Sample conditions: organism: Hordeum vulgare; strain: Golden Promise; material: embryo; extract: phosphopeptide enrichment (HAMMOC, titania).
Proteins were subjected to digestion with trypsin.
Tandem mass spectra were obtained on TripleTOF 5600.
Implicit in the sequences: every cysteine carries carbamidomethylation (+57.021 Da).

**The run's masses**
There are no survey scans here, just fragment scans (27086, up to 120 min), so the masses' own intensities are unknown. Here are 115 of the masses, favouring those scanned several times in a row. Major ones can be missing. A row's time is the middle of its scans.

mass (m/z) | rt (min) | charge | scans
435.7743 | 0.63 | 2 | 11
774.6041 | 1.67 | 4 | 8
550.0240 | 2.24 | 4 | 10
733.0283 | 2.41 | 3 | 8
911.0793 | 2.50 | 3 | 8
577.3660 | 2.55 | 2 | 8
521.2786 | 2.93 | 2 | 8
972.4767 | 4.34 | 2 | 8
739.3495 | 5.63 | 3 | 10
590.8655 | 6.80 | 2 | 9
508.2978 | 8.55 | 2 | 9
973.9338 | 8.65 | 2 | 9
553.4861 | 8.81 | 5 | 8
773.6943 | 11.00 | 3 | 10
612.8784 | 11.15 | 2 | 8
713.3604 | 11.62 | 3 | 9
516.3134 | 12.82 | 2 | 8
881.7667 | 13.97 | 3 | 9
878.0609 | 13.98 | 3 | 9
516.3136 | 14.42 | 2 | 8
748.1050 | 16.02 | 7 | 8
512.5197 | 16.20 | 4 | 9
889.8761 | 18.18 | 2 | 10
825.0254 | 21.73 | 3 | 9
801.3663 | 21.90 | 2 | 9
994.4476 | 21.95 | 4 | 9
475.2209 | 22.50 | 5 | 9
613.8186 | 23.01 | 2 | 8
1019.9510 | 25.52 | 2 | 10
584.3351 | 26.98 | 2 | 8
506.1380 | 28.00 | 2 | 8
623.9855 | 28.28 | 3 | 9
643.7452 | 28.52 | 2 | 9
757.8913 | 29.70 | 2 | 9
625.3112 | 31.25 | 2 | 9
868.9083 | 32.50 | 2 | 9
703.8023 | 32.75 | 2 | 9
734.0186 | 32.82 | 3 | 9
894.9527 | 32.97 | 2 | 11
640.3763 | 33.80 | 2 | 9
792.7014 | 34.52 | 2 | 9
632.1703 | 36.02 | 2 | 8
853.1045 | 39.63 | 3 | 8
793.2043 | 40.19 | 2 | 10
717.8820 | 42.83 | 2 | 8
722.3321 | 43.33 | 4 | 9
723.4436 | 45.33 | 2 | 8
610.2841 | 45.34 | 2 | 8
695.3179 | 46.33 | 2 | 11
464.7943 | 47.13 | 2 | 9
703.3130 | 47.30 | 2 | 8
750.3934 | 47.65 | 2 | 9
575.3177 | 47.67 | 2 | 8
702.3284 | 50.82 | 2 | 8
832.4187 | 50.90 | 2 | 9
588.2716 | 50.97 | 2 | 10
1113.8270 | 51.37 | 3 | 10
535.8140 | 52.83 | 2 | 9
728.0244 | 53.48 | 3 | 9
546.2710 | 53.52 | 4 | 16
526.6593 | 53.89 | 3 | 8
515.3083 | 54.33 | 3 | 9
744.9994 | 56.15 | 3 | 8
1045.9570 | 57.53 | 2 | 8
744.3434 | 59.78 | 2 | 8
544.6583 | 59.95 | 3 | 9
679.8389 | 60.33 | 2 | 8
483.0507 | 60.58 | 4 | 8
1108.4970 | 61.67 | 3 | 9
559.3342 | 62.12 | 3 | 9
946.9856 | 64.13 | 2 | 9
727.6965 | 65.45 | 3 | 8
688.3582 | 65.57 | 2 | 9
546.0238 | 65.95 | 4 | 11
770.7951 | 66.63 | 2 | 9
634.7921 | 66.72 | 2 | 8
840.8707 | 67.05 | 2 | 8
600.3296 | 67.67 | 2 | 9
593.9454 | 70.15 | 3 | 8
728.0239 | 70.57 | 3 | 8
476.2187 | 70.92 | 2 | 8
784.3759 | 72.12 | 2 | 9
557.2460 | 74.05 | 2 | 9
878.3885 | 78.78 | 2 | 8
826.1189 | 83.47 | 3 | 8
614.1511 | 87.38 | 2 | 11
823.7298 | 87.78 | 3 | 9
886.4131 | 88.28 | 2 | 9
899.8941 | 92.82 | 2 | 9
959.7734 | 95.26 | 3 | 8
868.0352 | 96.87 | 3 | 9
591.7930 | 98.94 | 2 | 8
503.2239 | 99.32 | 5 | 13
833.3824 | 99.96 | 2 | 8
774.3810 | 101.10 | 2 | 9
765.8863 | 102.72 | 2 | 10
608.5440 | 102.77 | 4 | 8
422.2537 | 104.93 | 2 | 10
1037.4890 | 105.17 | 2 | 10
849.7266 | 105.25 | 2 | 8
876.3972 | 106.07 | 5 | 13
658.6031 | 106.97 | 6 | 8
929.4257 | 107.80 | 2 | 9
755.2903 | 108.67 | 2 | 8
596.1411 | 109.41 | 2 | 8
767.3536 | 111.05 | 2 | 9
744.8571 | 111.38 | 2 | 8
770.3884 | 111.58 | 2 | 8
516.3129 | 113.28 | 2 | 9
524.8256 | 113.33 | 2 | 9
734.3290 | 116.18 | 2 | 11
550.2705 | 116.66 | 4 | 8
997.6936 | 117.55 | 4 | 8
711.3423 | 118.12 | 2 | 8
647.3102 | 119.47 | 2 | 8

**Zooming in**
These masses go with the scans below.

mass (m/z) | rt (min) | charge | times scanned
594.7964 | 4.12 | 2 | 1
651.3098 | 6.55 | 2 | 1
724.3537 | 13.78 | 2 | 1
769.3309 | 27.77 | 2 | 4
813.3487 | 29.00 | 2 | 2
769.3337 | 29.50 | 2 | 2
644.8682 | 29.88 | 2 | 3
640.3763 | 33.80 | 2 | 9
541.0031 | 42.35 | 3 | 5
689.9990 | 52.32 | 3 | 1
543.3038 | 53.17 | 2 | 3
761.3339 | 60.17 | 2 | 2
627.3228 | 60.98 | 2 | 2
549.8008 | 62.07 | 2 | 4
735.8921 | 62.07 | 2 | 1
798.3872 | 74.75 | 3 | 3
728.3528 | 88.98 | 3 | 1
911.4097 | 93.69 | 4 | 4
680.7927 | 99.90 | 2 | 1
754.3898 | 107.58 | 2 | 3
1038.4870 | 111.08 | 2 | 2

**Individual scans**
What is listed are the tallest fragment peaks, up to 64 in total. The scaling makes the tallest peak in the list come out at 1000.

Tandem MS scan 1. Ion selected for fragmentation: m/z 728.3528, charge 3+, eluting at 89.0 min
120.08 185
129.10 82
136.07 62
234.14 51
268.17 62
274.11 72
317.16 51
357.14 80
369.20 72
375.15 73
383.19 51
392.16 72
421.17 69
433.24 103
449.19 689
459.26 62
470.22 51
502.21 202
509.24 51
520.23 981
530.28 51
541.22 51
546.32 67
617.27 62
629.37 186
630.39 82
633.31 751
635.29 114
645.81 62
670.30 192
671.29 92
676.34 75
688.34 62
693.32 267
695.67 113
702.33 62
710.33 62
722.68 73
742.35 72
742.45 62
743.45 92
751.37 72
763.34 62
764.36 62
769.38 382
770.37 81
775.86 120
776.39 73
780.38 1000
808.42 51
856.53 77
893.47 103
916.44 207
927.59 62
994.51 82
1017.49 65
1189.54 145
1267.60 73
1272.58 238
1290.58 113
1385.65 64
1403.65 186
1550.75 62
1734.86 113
ID: KEEDPAVFTGDTLFIAGCGR, 99%
Explained peaks: {"immonium F": 120.08, "internal-TGD": 274.11, "y6(2+)": 317.16, "y3-NH3": 375.15, "internal-DPAV": 383.19, "y3": 392.16, "internal-FTGD": 421.17, "y4": 449.19, "b4": 502.21, "b9(2+)": 509.24, "y5": 520.23, "y6": 633.31, "b12(2+)": 645.81, "b6": 670.30, "b13(2+)": 702.33, "p-NH3(3+)": 722.68, "b7-H2O": 751.37, "y7-NH3": 763.34, "b7": 769.38, "b14(2+)": 775.86, "y7": 780.38, "y8": 893.47, "b8": 916.44, "y9": 994.51, "b9": 1017.49, "b11": 1189.54, "y12": 1267.60, "b12-H2O": 1272.58, "b12": 1290.58, "b13-H2O": 1385.65, "b13": 1403.65, "b14": 1550.75, "b16": 1734.86}

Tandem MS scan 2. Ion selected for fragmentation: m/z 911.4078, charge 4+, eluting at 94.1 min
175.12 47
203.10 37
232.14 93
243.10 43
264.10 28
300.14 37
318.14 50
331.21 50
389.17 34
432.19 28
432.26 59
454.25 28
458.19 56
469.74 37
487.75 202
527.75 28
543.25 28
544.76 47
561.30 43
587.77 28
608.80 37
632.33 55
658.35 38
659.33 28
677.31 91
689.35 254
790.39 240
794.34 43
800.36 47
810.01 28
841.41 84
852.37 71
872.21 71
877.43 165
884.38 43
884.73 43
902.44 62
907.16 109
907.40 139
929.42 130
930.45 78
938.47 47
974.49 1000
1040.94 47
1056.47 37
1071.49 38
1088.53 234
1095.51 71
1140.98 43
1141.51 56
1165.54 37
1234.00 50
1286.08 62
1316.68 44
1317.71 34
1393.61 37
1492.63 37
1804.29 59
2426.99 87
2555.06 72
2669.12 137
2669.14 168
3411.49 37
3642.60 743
ID: TTDASPAREPS[Phospho]PSNPAHAGASSEQQNPSTGAETVGR, 55%; alternatively TTDAS[Phospho]PAREPSPSNPAHAGASSEQQNPSTGAETVGR, 10%; alternatively TTDASPAREPSPS[Phospho]NPAHAGASSEQQNPSTGAETVGR, 5%; alternatively TTDASPAREPSPSNPAHAGAS[Phospho]SEQQNPSTGAETVGR, 5%
Positional isomers that this scan does not fully resolve.
Explained peaks, taking the likeliest candidate: {"y1": 175.12, "y2": 232.14, "y3": 331.21, "b4": 389.17, "y4": 432.26, "b5-H2O": 458.19, "y10(2+)": 487.75, "y11(2+)": 544.76, "y5": 561.30, "y12(2+)": 608.80, "y6": 632.33, "y7": 689.35, "y8": 790.39, "b25(3+)": 852.37, "y9": 877.43, "p-NH3(4+)": 907.16, "b9": 929.42, "y10": 974.49, "y31(3+)": 1056.47, "y11-NH3": 1071.49, "y11": 1088.53, "b11-H3PO4": 1095.51, "b23-H2O(2+)": 1140.98, "b26-H3PO4(2+)": 1286.08, "b14-H3PO4": 1393.61, "b24": 2426.99, "b25": 2555.06, "b26": 2669.12, "b34": 3411.49, "p": 3642.60}

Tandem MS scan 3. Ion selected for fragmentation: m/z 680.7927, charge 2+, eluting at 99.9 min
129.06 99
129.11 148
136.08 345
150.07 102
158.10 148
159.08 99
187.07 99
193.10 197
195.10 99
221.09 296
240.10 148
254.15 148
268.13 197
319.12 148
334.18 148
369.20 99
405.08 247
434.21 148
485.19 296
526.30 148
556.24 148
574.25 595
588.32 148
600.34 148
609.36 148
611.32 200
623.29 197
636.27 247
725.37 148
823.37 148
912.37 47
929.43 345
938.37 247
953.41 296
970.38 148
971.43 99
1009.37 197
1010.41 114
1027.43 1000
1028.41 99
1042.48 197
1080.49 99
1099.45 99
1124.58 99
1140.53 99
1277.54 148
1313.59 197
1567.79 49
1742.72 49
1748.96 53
ID: YGIGS[Phospho]KTPSANDA, 80%; alternatively YGIGSKT[Phospho]PSANDA, 15%
Positional isomers that this scan does not fully resolve.
Explained peaks, taking the likeliest candidate: {"immonium Y": 136.08, "internal-SA": 159.08, "y2-H2O": 187.07, "a2": 193.10, "y3": 319.12, "b3": 334.18, "y6-H2O": 556.24, "y6": 574.25, "b6-H3PO4": 588.32, "b12(2+)": 636.27, "y10-H3PO4": 929.43, "b9-H2O": 953.41, "y9": 970.38, "b9": 971.43, "y10-NH3": 1010.41, "y10": 1027.43, "b10": 1042.48}

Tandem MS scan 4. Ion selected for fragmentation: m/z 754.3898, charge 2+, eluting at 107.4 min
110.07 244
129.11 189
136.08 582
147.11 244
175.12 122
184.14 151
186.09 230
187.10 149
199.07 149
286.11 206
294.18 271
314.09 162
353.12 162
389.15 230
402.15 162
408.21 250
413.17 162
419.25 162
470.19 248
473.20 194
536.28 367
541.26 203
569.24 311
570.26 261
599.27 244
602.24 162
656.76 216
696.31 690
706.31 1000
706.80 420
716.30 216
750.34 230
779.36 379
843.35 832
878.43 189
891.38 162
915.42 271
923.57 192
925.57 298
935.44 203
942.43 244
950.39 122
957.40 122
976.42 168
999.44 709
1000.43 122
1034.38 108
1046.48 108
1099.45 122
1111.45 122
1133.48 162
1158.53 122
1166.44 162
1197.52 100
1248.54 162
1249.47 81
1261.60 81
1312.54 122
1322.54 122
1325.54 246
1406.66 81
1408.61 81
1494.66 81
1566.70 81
ID: not identified

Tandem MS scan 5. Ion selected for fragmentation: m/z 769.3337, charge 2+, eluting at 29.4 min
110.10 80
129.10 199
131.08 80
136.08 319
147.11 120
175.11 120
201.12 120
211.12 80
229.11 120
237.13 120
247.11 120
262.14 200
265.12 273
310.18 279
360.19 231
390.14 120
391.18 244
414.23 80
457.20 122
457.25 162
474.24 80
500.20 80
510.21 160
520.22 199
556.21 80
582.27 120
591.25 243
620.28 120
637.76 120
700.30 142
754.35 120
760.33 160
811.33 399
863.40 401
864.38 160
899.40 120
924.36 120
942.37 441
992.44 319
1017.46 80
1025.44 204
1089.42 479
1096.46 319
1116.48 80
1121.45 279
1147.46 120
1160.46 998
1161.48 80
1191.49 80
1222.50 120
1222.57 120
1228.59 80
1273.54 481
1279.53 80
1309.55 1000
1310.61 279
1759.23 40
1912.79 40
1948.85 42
ID: YTIAM[Oxidation]MGYAEEDK, 95%
Explained peaks: {"y1-H2O": 129.10, "immonium Y": 136.08, "y1": 147.11, "a2": 237.13, "b2-H2O": 247.11, "y2": 262.14, "b2": 265.12, "b3-H2O": 360.19, "y3": 391.18, "y4": 520.22, "p-H2O(2+)": 760.33, "y7": 811.33, "y8-H2O": 924.36, "y8": 942.37, "y9": 1089.42, "y10-CH4SO": 1096.46, "b10": 1147.46, "y10": 1160.46, "y11": 1273.54}

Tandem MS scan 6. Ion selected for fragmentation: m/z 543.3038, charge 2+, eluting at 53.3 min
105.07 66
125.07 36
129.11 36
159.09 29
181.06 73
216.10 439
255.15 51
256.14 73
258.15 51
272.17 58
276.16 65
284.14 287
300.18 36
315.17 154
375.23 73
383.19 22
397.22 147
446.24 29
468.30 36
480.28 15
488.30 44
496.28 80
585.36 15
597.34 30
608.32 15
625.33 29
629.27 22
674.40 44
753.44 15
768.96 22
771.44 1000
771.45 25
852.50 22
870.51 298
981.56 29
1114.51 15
ID: SQVPWLVEK, 99%
Explained peaks: {"immonium W": 159.09, "b2": 216.10, "internal-PW-CO": 256.14, "y2-H2O": 258.15, "y2": 276.16, "internal-PW": 284.14, "b3": 315.17, "y3": 375.23, "internal-PWL": 397.22, "y4": 488.30, "y5": 674.40, "y6-H2O": 753.44, "y6": 771.44, "y7-H2O": 852.50, "y7": 870.51, "y8-NH3": 981.56}

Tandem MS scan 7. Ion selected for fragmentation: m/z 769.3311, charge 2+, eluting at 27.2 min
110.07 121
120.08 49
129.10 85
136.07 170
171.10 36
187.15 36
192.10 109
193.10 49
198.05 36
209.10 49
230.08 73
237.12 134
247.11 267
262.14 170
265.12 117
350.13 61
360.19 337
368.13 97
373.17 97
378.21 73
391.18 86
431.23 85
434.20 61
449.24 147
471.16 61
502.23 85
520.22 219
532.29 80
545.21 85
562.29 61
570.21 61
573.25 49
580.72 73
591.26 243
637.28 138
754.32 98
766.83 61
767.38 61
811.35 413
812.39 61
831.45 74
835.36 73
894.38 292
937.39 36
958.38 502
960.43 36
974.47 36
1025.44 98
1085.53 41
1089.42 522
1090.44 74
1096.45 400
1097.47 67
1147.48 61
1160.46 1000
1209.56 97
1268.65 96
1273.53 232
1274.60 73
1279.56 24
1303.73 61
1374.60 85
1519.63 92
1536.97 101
The same precursor as scan 5, but 2 min earlier. A modification may sit on another residue here, which would move the fragments between the two sites. Recurring here: scan 5's b10, y2, y3, y4, y7, y9, y10 and y11.
ID: YTIAMM[Oxidation]GYAEEDK, 99%
Explained peaks: {"y1-H2O": 129.10, "immonium Y": 136.07, "a2": 237.12, "b2-H2O": 247.11, "y2": 262.14, "b2": 265.12, "b3-H2O": 360.19, "internal-M[Oxidation]GY": 368.13, "y3-H2O": 373.17, "b3": 378.21, "y3": 391.18, "b4-H2O": 431.23, "b4": 449.24, "y4": 520.22, "y9(2+)": 545.21, "y5-H2O": 573.25, "y10(2+)": 580.72, "y5": 591.26, "y11(2+)": 637.28, "y6": 754.32, "y7": 811.35, "y8-CH4SO": 894.38, "y8": 958.38, "y9": 1089.42, "b10": 1147.48, "y10": 1160.46, "y11": 1273.53, "y12": 1374.60}

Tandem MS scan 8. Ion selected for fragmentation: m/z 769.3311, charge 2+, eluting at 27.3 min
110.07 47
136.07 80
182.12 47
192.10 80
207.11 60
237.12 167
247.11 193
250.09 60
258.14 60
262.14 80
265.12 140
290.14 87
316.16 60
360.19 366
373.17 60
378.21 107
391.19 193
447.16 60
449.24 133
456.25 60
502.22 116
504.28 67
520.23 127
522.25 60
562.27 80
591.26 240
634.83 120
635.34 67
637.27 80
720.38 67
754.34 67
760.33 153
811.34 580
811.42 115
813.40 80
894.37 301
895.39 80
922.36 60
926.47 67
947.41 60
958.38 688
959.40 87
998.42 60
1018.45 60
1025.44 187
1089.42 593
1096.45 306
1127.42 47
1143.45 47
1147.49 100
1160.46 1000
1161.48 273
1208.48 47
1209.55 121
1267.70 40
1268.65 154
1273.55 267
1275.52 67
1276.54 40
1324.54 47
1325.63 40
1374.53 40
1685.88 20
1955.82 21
Same precursor as scan 7 and at about the same time. Recurring here: scan 7's y4, y5, y7, y8, y9, y10, y11 and y11(2+).
ID: YTIAMM[Oxidation]GYAEEDK, 99%
Explained peaks: {"a2": 237.12, "b2-H2O": 247.11, "y2": 262.14, "b2": 265.12, "b3-H2O": 360.19, "y3-H2O": 373.17, "b4": 449.24, "y4-H2O": 502.22, "y4": 520.23, "b5-H2O": 562.27, "y5": 591.26, "y11(2+)": 637.27, "p-H2O(2+)": 760.33, "y7": 811.34, "b8": 947.41, "y8": 958.38, "b9": 1018.45, "y9": 1089.42, "y10-NH3": 1143.45, "b10": 1147.49, "y10": 1160.46, "y11-CH4SO": 1209.55, "y11": 1273.55, "b11": 1276.54}

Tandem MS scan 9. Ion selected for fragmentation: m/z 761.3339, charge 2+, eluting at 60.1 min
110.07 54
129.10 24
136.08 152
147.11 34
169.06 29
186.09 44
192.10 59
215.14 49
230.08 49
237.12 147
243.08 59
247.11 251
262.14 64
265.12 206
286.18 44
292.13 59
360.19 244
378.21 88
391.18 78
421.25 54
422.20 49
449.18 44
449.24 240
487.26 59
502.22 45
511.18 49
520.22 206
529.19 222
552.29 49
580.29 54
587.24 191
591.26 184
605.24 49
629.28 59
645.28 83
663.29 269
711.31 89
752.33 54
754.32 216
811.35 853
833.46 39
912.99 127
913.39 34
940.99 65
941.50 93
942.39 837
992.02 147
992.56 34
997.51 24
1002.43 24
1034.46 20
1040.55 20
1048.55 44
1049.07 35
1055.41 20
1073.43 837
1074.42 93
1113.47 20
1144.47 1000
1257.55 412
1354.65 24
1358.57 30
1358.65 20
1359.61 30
Relative to scan 7, this peptide measures about 15.99 Da lighter. Shared peaks include that scan's b3, b4, y2, y3, y4, y5, y6 and y7. Moved by the same mass, divided by the ion's charge: scan 7's y8 to 942.39, y9 to 1073.43, y10 to 1144.47, y11 to 1257.55, y11(2+) to 629.28.
ID: YTIAMMGYAEEDK, 99%
Explained peaks: {"immonium Y": 136.08, "y1": 147.11, "internal-TI": 215.14, "a2": 237.12, "b2-H2O": 247.11, "y2": 262.14, "b2": 265.12, "internal-GYA": 292.13, "b3-H2O": 360.19, "b3": 378.21, "y3": 391.18, "a4": 421.25, "b4": 449.24, "y4": 520.22, "b5": 580.29, "y5": 591.26, "y11(2+)": 629.28, "b6": 711.31, "p-H2O(2+)": 752.33, "y6": 754.32, "y7": 811.35, "b8-H2O": 913.39, "y8": 942.39, "b9": 1002.43, "y9-H2O": 1055.41, "y9": 1073.43, "b10-H2O": 1113.47, "y10": 1144.47, "y11": 1257.55, "y12": 1358.57}

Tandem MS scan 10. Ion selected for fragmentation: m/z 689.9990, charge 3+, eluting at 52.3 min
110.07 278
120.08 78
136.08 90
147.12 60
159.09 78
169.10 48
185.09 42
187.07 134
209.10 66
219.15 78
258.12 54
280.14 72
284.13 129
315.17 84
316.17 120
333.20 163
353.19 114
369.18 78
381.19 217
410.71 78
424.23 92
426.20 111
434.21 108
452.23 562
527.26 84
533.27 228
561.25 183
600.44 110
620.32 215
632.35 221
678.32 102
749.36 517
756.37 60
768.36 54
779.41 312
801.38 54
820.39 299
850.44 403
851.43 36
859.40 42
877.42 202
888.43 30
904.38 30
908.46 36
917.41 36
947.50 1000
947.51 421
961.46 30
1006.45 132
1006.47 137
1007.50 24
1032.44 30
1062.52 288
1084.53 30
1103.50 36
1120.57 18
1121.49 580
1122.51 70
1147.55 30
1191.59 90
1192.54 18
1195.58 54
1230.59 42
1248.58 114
ID: ATAHAPAEAGEDPAFVEAWK, 99%
Explained peaks: {"immonium H": 110.07, "immonium F": 120.08, "immonium W": 159.09, "internal-GE": 187.07, "internal-AHA": 280.14, "internal-DPA": 284.13, "y2-NH3": 316.17, "y2": 333.20, "a4": 353.19, "b4": 381.19, "b9(2+)": 410.71, "a5": 424.23, "internal-PAEAG": 426.20, "b5-H2O": 434.21, "b5": 452.23, "y4": 533.27, "b12(2+)": 561.25, "b7": 620.32, "y5": 632.35, "b8": 749.36, "b16(2+)": 768.36, "y6": 779.41, "b9": 820.39, "y7": 850.44, "b10-H2O": 859.40, "b10": 877.42, "y8": 947.50, "b19(2+)": 961.46, "b11": 1006.45, "y9": 1062.52, "b12": 1121.49, "y11-H2O": 1230.59, "y11": 1248.58}

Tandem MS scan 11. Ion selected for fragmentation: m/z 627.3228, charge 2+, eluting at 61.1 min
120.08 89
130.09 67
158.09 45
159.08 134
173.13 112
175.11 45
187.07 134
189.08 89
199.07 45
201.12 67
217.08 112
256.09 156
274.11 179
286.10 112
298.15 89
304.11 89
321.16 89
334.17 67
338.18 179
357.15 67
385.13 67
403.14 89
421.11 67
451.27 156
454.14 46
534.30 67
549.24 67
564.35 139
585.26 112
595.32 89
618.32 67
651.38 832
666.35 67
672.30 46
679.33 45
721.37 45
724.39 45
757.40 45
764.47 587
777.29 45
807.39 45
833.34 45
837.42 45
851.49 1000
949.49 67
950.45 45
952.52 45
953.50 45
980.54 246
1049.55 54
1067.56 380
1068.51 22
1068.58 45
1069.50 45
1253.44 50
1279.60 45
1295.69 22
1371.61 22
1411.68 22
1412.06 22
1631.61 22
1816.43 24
ID: DASESISILYR, 99%
Explained peaks: {"y1-NH3": 158.09, "a2": 159.08, "internal-SI-CO": 173.13, "b2": 187.07, "internal-SI": 201.12, "b3-H2O": 256.09, "b3": 274.11, "internal-SES-H2O": 286.10, "internal-SES": 304.11, "y2-NH3": 321.16, "y2": 338.18, "b4": 403.14, "y3": 451.27, "y9(2+)": 534.30, "y4": 564.35, "b6-H2O": 585.26, "p-H2O(2+)": 618.32, "y5": 651.38, "y6": 764.47, "y7": 851.49, "y8": 980.54, "y9-H2O": 1049.55, "y9": 1067.56}

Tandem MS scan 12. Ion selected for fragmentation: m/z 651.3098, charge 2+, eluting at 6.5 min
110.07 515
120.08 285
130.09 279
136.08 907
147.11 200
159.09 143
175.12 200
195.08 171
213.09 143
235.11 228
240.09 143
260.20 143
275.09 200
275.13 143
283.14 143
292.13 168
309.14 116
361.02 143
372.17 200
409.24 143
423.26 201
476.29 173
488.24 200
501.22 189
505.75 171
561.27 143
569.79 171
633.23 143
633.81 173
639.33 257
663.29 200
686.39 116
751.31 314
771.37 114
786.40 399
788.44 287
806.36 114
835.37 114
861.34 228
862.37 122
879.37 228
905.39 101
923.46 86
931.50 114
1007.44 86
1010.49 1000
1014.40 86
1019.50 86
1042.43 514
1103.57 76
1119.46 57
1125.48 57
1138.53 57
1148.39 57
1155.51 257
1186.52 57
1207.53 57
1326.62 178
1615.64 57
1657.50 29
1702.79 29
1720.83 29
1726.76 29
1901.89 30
ID: YQSHFSEYIK, 99%
Explained peaks: {"immonium H": 110.07, "y1-NH3": 130.09, "immonium Y": 136.08, "y1": 147.11, "y2": 260.20, "b2": 292.13, "y3": 423.26, "y8(2+)": 505.75, "y9-NH3(2+)": 561.27, "y9(2+)": 569.79, "y5": 639.33, "b5": 663.29, "y6": 786.40, "b7-H2O": 861.34, "b7": 879.37, "y7": 923.46, "y8": 1010.49, "b8": 1042.43, "b9": 1155.51}

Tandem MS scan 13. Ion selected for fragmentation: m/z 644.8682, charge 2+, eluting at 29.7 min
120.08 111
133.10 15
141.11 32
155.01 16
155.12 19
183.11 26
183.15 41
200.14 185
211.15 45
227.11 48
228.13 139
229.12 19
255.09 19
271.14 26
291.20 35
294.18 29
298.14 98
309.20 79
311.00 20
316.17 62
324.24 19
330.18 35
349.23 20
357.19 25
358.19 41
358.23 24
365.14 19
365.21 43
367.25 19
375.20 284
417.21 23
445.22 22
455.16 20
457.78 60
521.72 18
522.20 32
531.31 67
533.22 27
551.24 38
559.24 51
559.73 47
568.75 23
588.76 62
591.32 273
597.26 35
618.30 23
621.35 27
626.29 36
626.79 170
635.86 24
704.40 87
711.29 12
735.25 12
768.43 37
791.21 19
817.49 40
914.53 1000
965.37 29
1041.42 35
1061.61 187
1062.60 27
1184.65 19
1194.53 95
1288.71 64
ID: NLFPLLPEAFK, 99%
Explained peaks: {"immonium F": 120.08, "internal-PL-CO": 183.15, "a2": 200.14, "internal-PL": 211.15, "internal-PE": 227.11, "b2": 228.13, "y2": 294.18, "b3-H2O": 357.19, "b3-NH3": 358.19, "y3": 365.21, "b3": 375.20, "y8(2+)": 457.78, "y9(2+)": 531.31, "y5": 591.32, "p-H2O(2+)": 635.86, "y6": 704.40, "y7": 817.49, "y8": 914.53, "y9": 1061.61}

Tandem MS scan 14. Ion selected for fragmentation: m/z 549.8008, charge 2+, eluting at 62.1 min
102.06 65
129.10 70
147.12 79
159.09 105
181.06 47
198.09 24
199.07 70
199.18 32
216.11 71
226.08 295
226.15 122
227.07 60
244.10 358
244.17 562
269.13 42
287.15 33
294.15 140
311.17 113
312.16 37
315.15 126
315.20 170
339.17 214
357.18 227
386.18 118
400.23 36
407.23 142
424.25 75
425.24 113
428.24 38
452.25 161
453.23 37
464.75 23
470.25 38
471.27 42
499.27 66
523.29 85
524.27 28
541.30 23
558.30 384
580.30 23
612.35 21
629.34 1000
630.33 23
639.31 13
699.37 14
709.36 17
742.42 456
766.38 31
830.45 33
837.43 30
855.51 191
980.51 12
ID: ENLIAGWAPK, 99%
Explained peaks: {"a1": 102.06, "y1": 147.12, "immonium W": 159.09, "b2-H2O": 226.08, "y2-H2O": 226.15, "b2-NH3": 227.07, "b2": 244.10, "y2": 244.17, "internal-AGW": 315.15, "y3": 315.20, "b3-H2O": 339.17, "b3": 357.18, "internal-AGWA": 386.18, "b4-H2O": 452.25, "b4-NH3": 453.23, "b4": 470.25, "b5-H2O": 523.29, "b5-NH3": 524.27, "b5": 541.30, "y5": 558.30, "b6-H2O": 580.30, "y6": 629.34, "y7": 742.42, "b7-H2O": 766.38, "b8-H2O": 837.43, "y8": 855.51}

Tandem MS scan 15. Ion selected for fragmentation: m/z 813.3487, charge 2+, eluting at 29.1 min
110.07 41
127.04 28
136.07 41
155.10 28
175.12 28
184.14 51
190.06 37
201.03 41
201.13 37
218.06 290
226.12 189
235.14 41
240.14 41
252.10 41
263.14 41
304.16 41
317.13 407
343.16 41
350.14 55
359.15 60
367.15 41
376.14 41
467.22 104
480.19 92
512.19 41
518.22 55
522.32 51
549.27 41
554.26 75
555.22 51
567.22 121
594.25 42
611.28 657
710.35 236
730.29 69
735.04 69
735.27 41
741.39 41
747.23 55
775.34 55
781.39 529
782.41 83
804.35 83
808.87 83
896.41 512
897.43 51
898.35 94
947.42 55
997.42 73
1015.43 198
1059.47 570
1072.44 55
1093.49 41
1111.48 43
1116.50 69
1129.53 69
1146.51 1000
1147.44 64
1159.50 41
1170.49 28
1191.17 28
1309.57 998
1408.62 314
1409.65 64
ID: GCVYSYDAVGSYER, 99%
Explained peaks: {"immonium Y": 136.07, "y1": 175.12, "a2": 190.06, "b2": 218.06, "internal-VY": 263.14, "y2": 304.16, "b3": 317.13, "internal-DAVG": 343.16, "y3": 467.22, "b4": 480.19, "y4": 554.26, "b5": 567.22, "y5-NH3": 594.25, "y5": 611.28, "y6": 710.35, "b6": 730.29, "y7": 781.39, "p-H2O(2+)": 804.35, "y8": 896.41, "b8-H2O": 898.35, "b9-H2O": 997.42, "b9": 1015.43, "y9": 1059.47, "b10": 1072.44, "y10": 1146.51, "y11": 1309.57, "y12": 1408.62}

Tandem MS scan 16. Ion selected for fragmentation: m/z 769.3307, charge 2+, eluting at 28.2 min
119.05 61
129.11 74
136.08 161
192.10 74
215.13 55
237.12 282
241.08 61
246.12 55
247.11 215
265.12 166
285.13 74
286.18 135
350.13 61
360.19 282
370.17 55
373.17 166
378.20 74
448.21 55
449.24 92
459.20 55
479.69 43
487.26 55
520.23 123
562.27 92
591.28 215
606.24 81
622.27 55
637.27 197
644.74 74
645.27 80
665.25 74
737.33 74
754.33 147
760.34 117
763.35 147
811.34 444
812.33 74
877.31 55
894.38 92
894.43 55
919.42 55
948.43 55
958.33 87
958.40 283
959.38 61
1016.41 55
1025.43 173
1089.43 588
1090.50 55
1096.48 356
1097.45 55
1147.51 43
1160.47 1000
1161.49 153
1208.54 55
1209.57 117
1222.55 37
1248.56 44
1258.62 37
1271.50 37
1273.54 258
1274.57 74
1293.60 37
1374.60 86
The same precursor as scan 7. Recurring here: scan 7's y4, y6, y7, y9, y10, y11, y11(2+) and y12.
ID: YTIAMM[Oxidation]GYAEEDK, 85%; alternatively YTIAM[Oxidation]MGYAEEDK, 10%
Positional isomers that this scan does not fully resolve.
Explained peaks, taking the likeliest candidate: {"immonium Y": 136.08, "a2": 237.12, "b2": 265.12, "b3-H2O": 360.19, "y3-H2O": 373.17, "b3": 378.20, "b4": 449.24, "y8(2+)": 479.69, "y4": 520.23, "b5-H2O": 562.27, "y11(2+)": 637.27, "y6": 754.33, "y7": 811.34, "y8-CH4SO": 894.38, "y9": 1089.43, "y10": 1160.47, "y11": 1273.54, "y12": 1374.60}

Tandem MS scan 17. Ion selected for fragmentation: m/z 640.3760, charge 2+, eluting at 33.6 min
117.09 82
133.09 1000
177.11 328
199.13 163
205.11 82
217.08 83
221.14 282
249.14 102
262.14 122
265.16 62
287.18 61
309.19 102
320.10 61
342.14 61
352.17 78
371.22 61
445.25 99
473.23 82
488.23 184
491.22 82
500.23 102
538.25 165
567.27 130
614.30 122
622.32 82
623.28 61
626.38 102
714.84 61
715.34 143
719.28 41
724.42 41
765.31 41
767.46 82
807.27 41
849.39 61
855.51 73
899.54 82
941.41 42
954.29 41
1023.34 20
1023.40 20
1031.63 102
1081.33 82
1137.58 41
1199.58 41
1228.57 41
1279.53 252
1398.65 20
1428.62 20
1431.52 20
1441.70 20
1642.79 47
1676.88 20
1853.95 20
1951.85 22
ID: no peptide assigned

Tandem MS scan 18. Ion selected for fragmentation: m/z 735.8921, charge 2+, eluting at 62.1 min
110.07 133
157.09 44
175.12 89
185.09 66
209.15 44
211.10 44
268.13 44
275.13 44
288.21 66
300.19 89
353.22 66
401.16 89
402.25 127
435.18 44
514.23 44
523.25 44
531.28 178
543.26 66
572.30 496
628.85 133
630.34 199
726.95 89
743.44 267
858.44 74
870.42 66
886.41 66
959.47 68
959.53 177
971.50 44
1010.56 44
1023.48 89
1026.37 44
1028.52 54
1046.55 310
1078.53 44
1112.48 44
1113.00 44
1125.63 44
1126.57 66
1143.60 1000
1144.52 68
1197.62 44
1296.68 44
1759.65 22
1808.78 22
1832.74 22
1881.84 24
ID: VDIPSTDLVEQVR, 99%
Explained peaks: {"internal-PS": 185.09, "a3": 300.19, "y3": 402.25, "y4": 531.28, "y10(2+)": 572.30, "y11(2+)": 628.85, "y6": 743.44, "y8": 959.53, "y9": 1046.55, "y10-NH3": 1126.57, "y10": 1143.60, "b11": 1197.62, "b12": 1296.68}

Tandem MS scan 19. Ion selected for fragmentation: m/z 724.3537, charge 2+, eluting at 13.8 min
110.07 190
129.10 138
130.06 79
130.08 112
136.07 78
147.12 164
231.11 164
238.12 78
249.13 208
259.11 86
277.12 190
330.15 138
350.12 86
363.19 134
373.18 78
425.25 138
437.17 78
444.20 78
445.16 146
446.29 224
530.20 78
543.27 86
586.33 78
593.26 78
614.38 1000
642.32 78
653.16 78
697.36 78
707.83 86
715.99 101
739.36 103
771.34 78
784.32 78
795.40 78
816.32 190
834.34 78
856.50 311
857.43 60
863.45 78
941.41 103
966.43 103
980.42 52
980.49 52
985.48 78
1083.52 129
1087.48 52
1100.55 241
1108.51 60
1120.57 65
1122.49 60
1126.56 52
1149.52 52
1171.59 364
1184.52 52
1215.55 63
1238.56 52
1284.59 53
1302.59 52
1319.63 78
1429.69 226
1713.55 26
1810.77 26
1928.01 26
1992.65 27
ID: EFADENQPASLVK, 99%
Explained peaks: {"y1-H2O": 129.10, "y1-NH3": 130.08, "y1": 147.12, "a2": 249.13, "b2-H2O": 259.11, "b2": 277.12, "b3-H2O": 330.15, "y4": 446.29, "y6": 614.38, "b7-H2O": 816.32, "b7": 834.34, "y8": 856.50, "y10-NH3": 1083.52, "y10": 1100.55, "y11": 1171.59, "b11-H2O": 1184.52, "b12-NH3": 1284.59}

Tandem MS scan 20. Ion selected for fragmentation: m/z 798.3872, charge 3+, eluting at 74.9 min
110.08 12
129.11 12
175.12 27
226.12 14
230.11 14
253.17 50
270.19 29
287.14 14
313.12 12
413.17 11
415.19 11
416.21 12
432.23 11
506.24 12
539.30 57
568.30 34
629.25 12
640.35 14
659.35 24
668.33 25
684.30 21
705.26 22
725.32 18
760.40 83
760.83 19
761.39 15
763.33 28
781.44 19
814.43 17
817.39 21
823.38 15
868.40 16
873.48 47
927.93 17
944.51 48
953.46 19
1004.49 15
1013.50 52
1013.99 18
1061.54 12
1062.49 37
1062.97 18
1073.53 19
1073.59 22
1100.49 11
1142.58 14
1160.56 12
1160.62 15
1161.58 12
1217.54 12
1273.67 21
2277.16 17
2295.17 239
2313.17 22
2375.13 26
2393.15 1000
ID: LRPGDEERS[Phospho]LSEAITGAVQER, 90%; alternatively LRPGDEERSLS[Phospho]EAITGAVQER, 5%
Positional isomers that this scan does not fully resolve.
Explained peaks, taking the likeliest candidate: {"y1": 175.12, "b2-NH3": 253.17, "b2": 270.19, "y2-NH3": 287.14, "y3-NH3": 415.19, "y3": 432.23, "b5": 539.30, "b10-H3PO4(2+)": 568.30, "y6": 659.35, "b6": 668.33, "b12(2+)": 725.32, "y7": 760.40, "b13(2+)": 760.83, "y15-H3PO4(2+)": 814.43, "b14(2+)": 817.39, "y8": 873.48, "y16(2+)": 927.93, "y9": 944.51, "b8": 953.46, "y19-H3PO4(2+)": 1013.50, "y19(2+)": 1062.49, "y11-H2O": 1142.58, "y12": 1273.67, "p": 2393.15}

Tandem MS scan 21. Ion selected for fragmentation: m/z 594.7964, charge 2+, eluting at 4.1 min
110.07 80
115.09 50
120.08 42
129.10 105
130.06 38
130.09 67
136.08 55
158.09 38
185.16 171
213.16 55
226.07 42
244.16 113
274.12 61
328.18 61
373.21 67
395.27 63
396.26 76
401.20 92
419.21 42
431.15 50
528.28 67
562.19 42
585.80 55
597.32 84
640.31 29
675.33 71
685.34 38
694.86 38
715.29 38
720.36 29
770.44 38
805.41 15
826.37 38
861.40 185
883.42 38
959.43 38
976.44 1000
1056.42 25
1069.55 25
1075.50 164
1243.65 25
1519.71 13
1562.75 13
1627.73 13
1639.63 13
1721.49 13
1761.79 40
ID: IVDWENTSPK, 98%
Explained peaks: {"y1-H2O": 129.10, "y1-NH3": 130.09, "a2": 185.16, "b2": 213.16, "y2": 244.16, "b3": 328.18, "internal-DWE": 431.15, "y5-H2O": 528.28, "p-H2O(2+)": 585.80, "y6": 675.33, "y7": 861.40, "y8": 976.44, "y9": 1075.50}

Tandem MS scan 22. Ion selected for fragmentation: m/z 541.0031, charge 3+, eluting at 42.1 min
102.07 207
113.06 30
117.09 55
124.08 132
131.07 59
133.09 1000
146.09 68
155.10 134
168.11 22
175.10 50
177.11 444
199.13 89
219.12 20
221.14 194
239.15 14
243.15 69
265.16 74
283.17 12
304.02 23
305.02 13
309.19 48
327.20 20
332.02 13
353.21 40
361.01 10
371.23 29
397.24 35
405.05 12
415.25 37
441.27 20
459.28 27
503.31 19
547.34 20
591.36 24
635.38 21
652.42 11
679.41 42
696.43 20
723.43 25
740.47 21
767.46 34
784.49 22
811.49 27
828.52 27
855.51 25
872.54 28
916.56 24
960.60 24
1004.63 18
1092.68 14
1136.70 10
ID: not identified

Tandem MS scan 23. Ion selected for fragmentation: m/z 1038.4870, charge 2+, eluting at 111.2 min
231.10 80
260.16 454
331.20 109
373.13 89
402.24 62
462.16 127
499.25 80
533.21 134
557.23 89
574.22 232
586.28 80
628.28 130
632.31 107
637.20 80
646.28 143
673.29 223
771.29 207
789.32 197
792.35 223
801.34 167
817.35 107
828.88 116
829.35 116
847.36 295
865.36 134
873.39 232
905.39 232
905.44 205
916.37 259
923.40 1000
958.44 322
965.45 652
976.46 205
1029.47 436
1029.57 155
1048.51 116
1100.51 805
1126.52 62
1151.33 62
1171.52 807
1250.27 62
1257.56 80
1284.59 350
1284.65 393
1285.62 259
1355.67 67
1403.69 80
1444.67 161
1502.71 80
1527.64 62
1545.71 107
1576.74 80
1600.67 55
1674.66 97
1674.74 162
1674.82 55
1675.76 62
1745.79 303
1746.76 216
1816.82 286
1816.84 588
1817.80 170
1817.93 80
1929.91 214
ID: DTHGYVGADLAALCTEAALQ, 99%
Explained peaks: {"y2": 260.16, "y3": 331.20, "y4": 402.24, "b5": 574.22, "b12(2+)": 586.28, "b6": 673.29, "y7": 792.35, "b8": 801.34, "b16-H2O(2+)": 828.88, "b17(2+)": 873.39, "y8": 905.44, "b9": 916.37, "b19(2+)": 965.45, "y9": 976.46, "b10": 1029.47, "b11": 1100.51, "b12": 1171.52, "y14": 1403.69, "b14": 1444.67, "b15": 1545.71, "b16": 1674.74, "b17": 1745.79, "b18": 1816.82, "b19": 1929.91}

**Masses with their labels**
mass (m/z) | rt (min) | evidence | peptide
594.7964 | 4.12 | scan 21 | IVDWENTSPK
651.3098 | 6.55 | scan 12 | YQSHFSEYIK
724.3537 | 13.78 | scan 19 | EFADENQPASLVK
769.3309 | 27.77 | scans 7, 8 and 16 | YTIAMM[Oxidation]GYAEEDK
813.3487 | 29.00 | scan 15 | GCVYSYDAVGSYER
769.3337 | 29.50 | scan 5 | YTIAM[Oxidation]MGYAEEDK
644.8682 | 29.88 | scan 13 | NLFPLLPEAFK
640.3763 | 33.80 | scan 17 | unknown
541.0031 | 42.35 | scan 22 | unknown
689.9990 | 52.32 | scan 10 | ATAHAPAEAGEDPAFVEAWK
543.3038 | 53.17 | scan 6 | SQVPWLVEK
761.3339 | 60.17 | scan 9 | YTIAMMGYAEEDK
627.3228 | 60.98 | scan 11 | DASESISILYR
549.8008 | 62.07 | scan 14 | ENLIAGWAPK
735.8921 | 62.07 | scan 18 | VDIPSTDLVEQVR
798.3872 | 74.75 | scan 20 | LRPGDEERS[Phospho]LSEAITGAVQER (site uncertain)
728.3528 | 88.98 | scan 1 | KEEDPAVFTGDTLFIAGCGR
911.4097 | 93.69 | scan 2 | TTDASPAREPS[Phospho]PSNPAHAGASSEQQNPSTGAETVGR (site uncertain)
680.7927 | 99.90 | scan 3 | YGIGS[Phospho]KTPSANDA (site uncertain)
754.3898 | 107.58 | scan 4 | unknown
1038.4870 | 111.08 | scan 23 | DTHGYVGADLAALCTEAALQ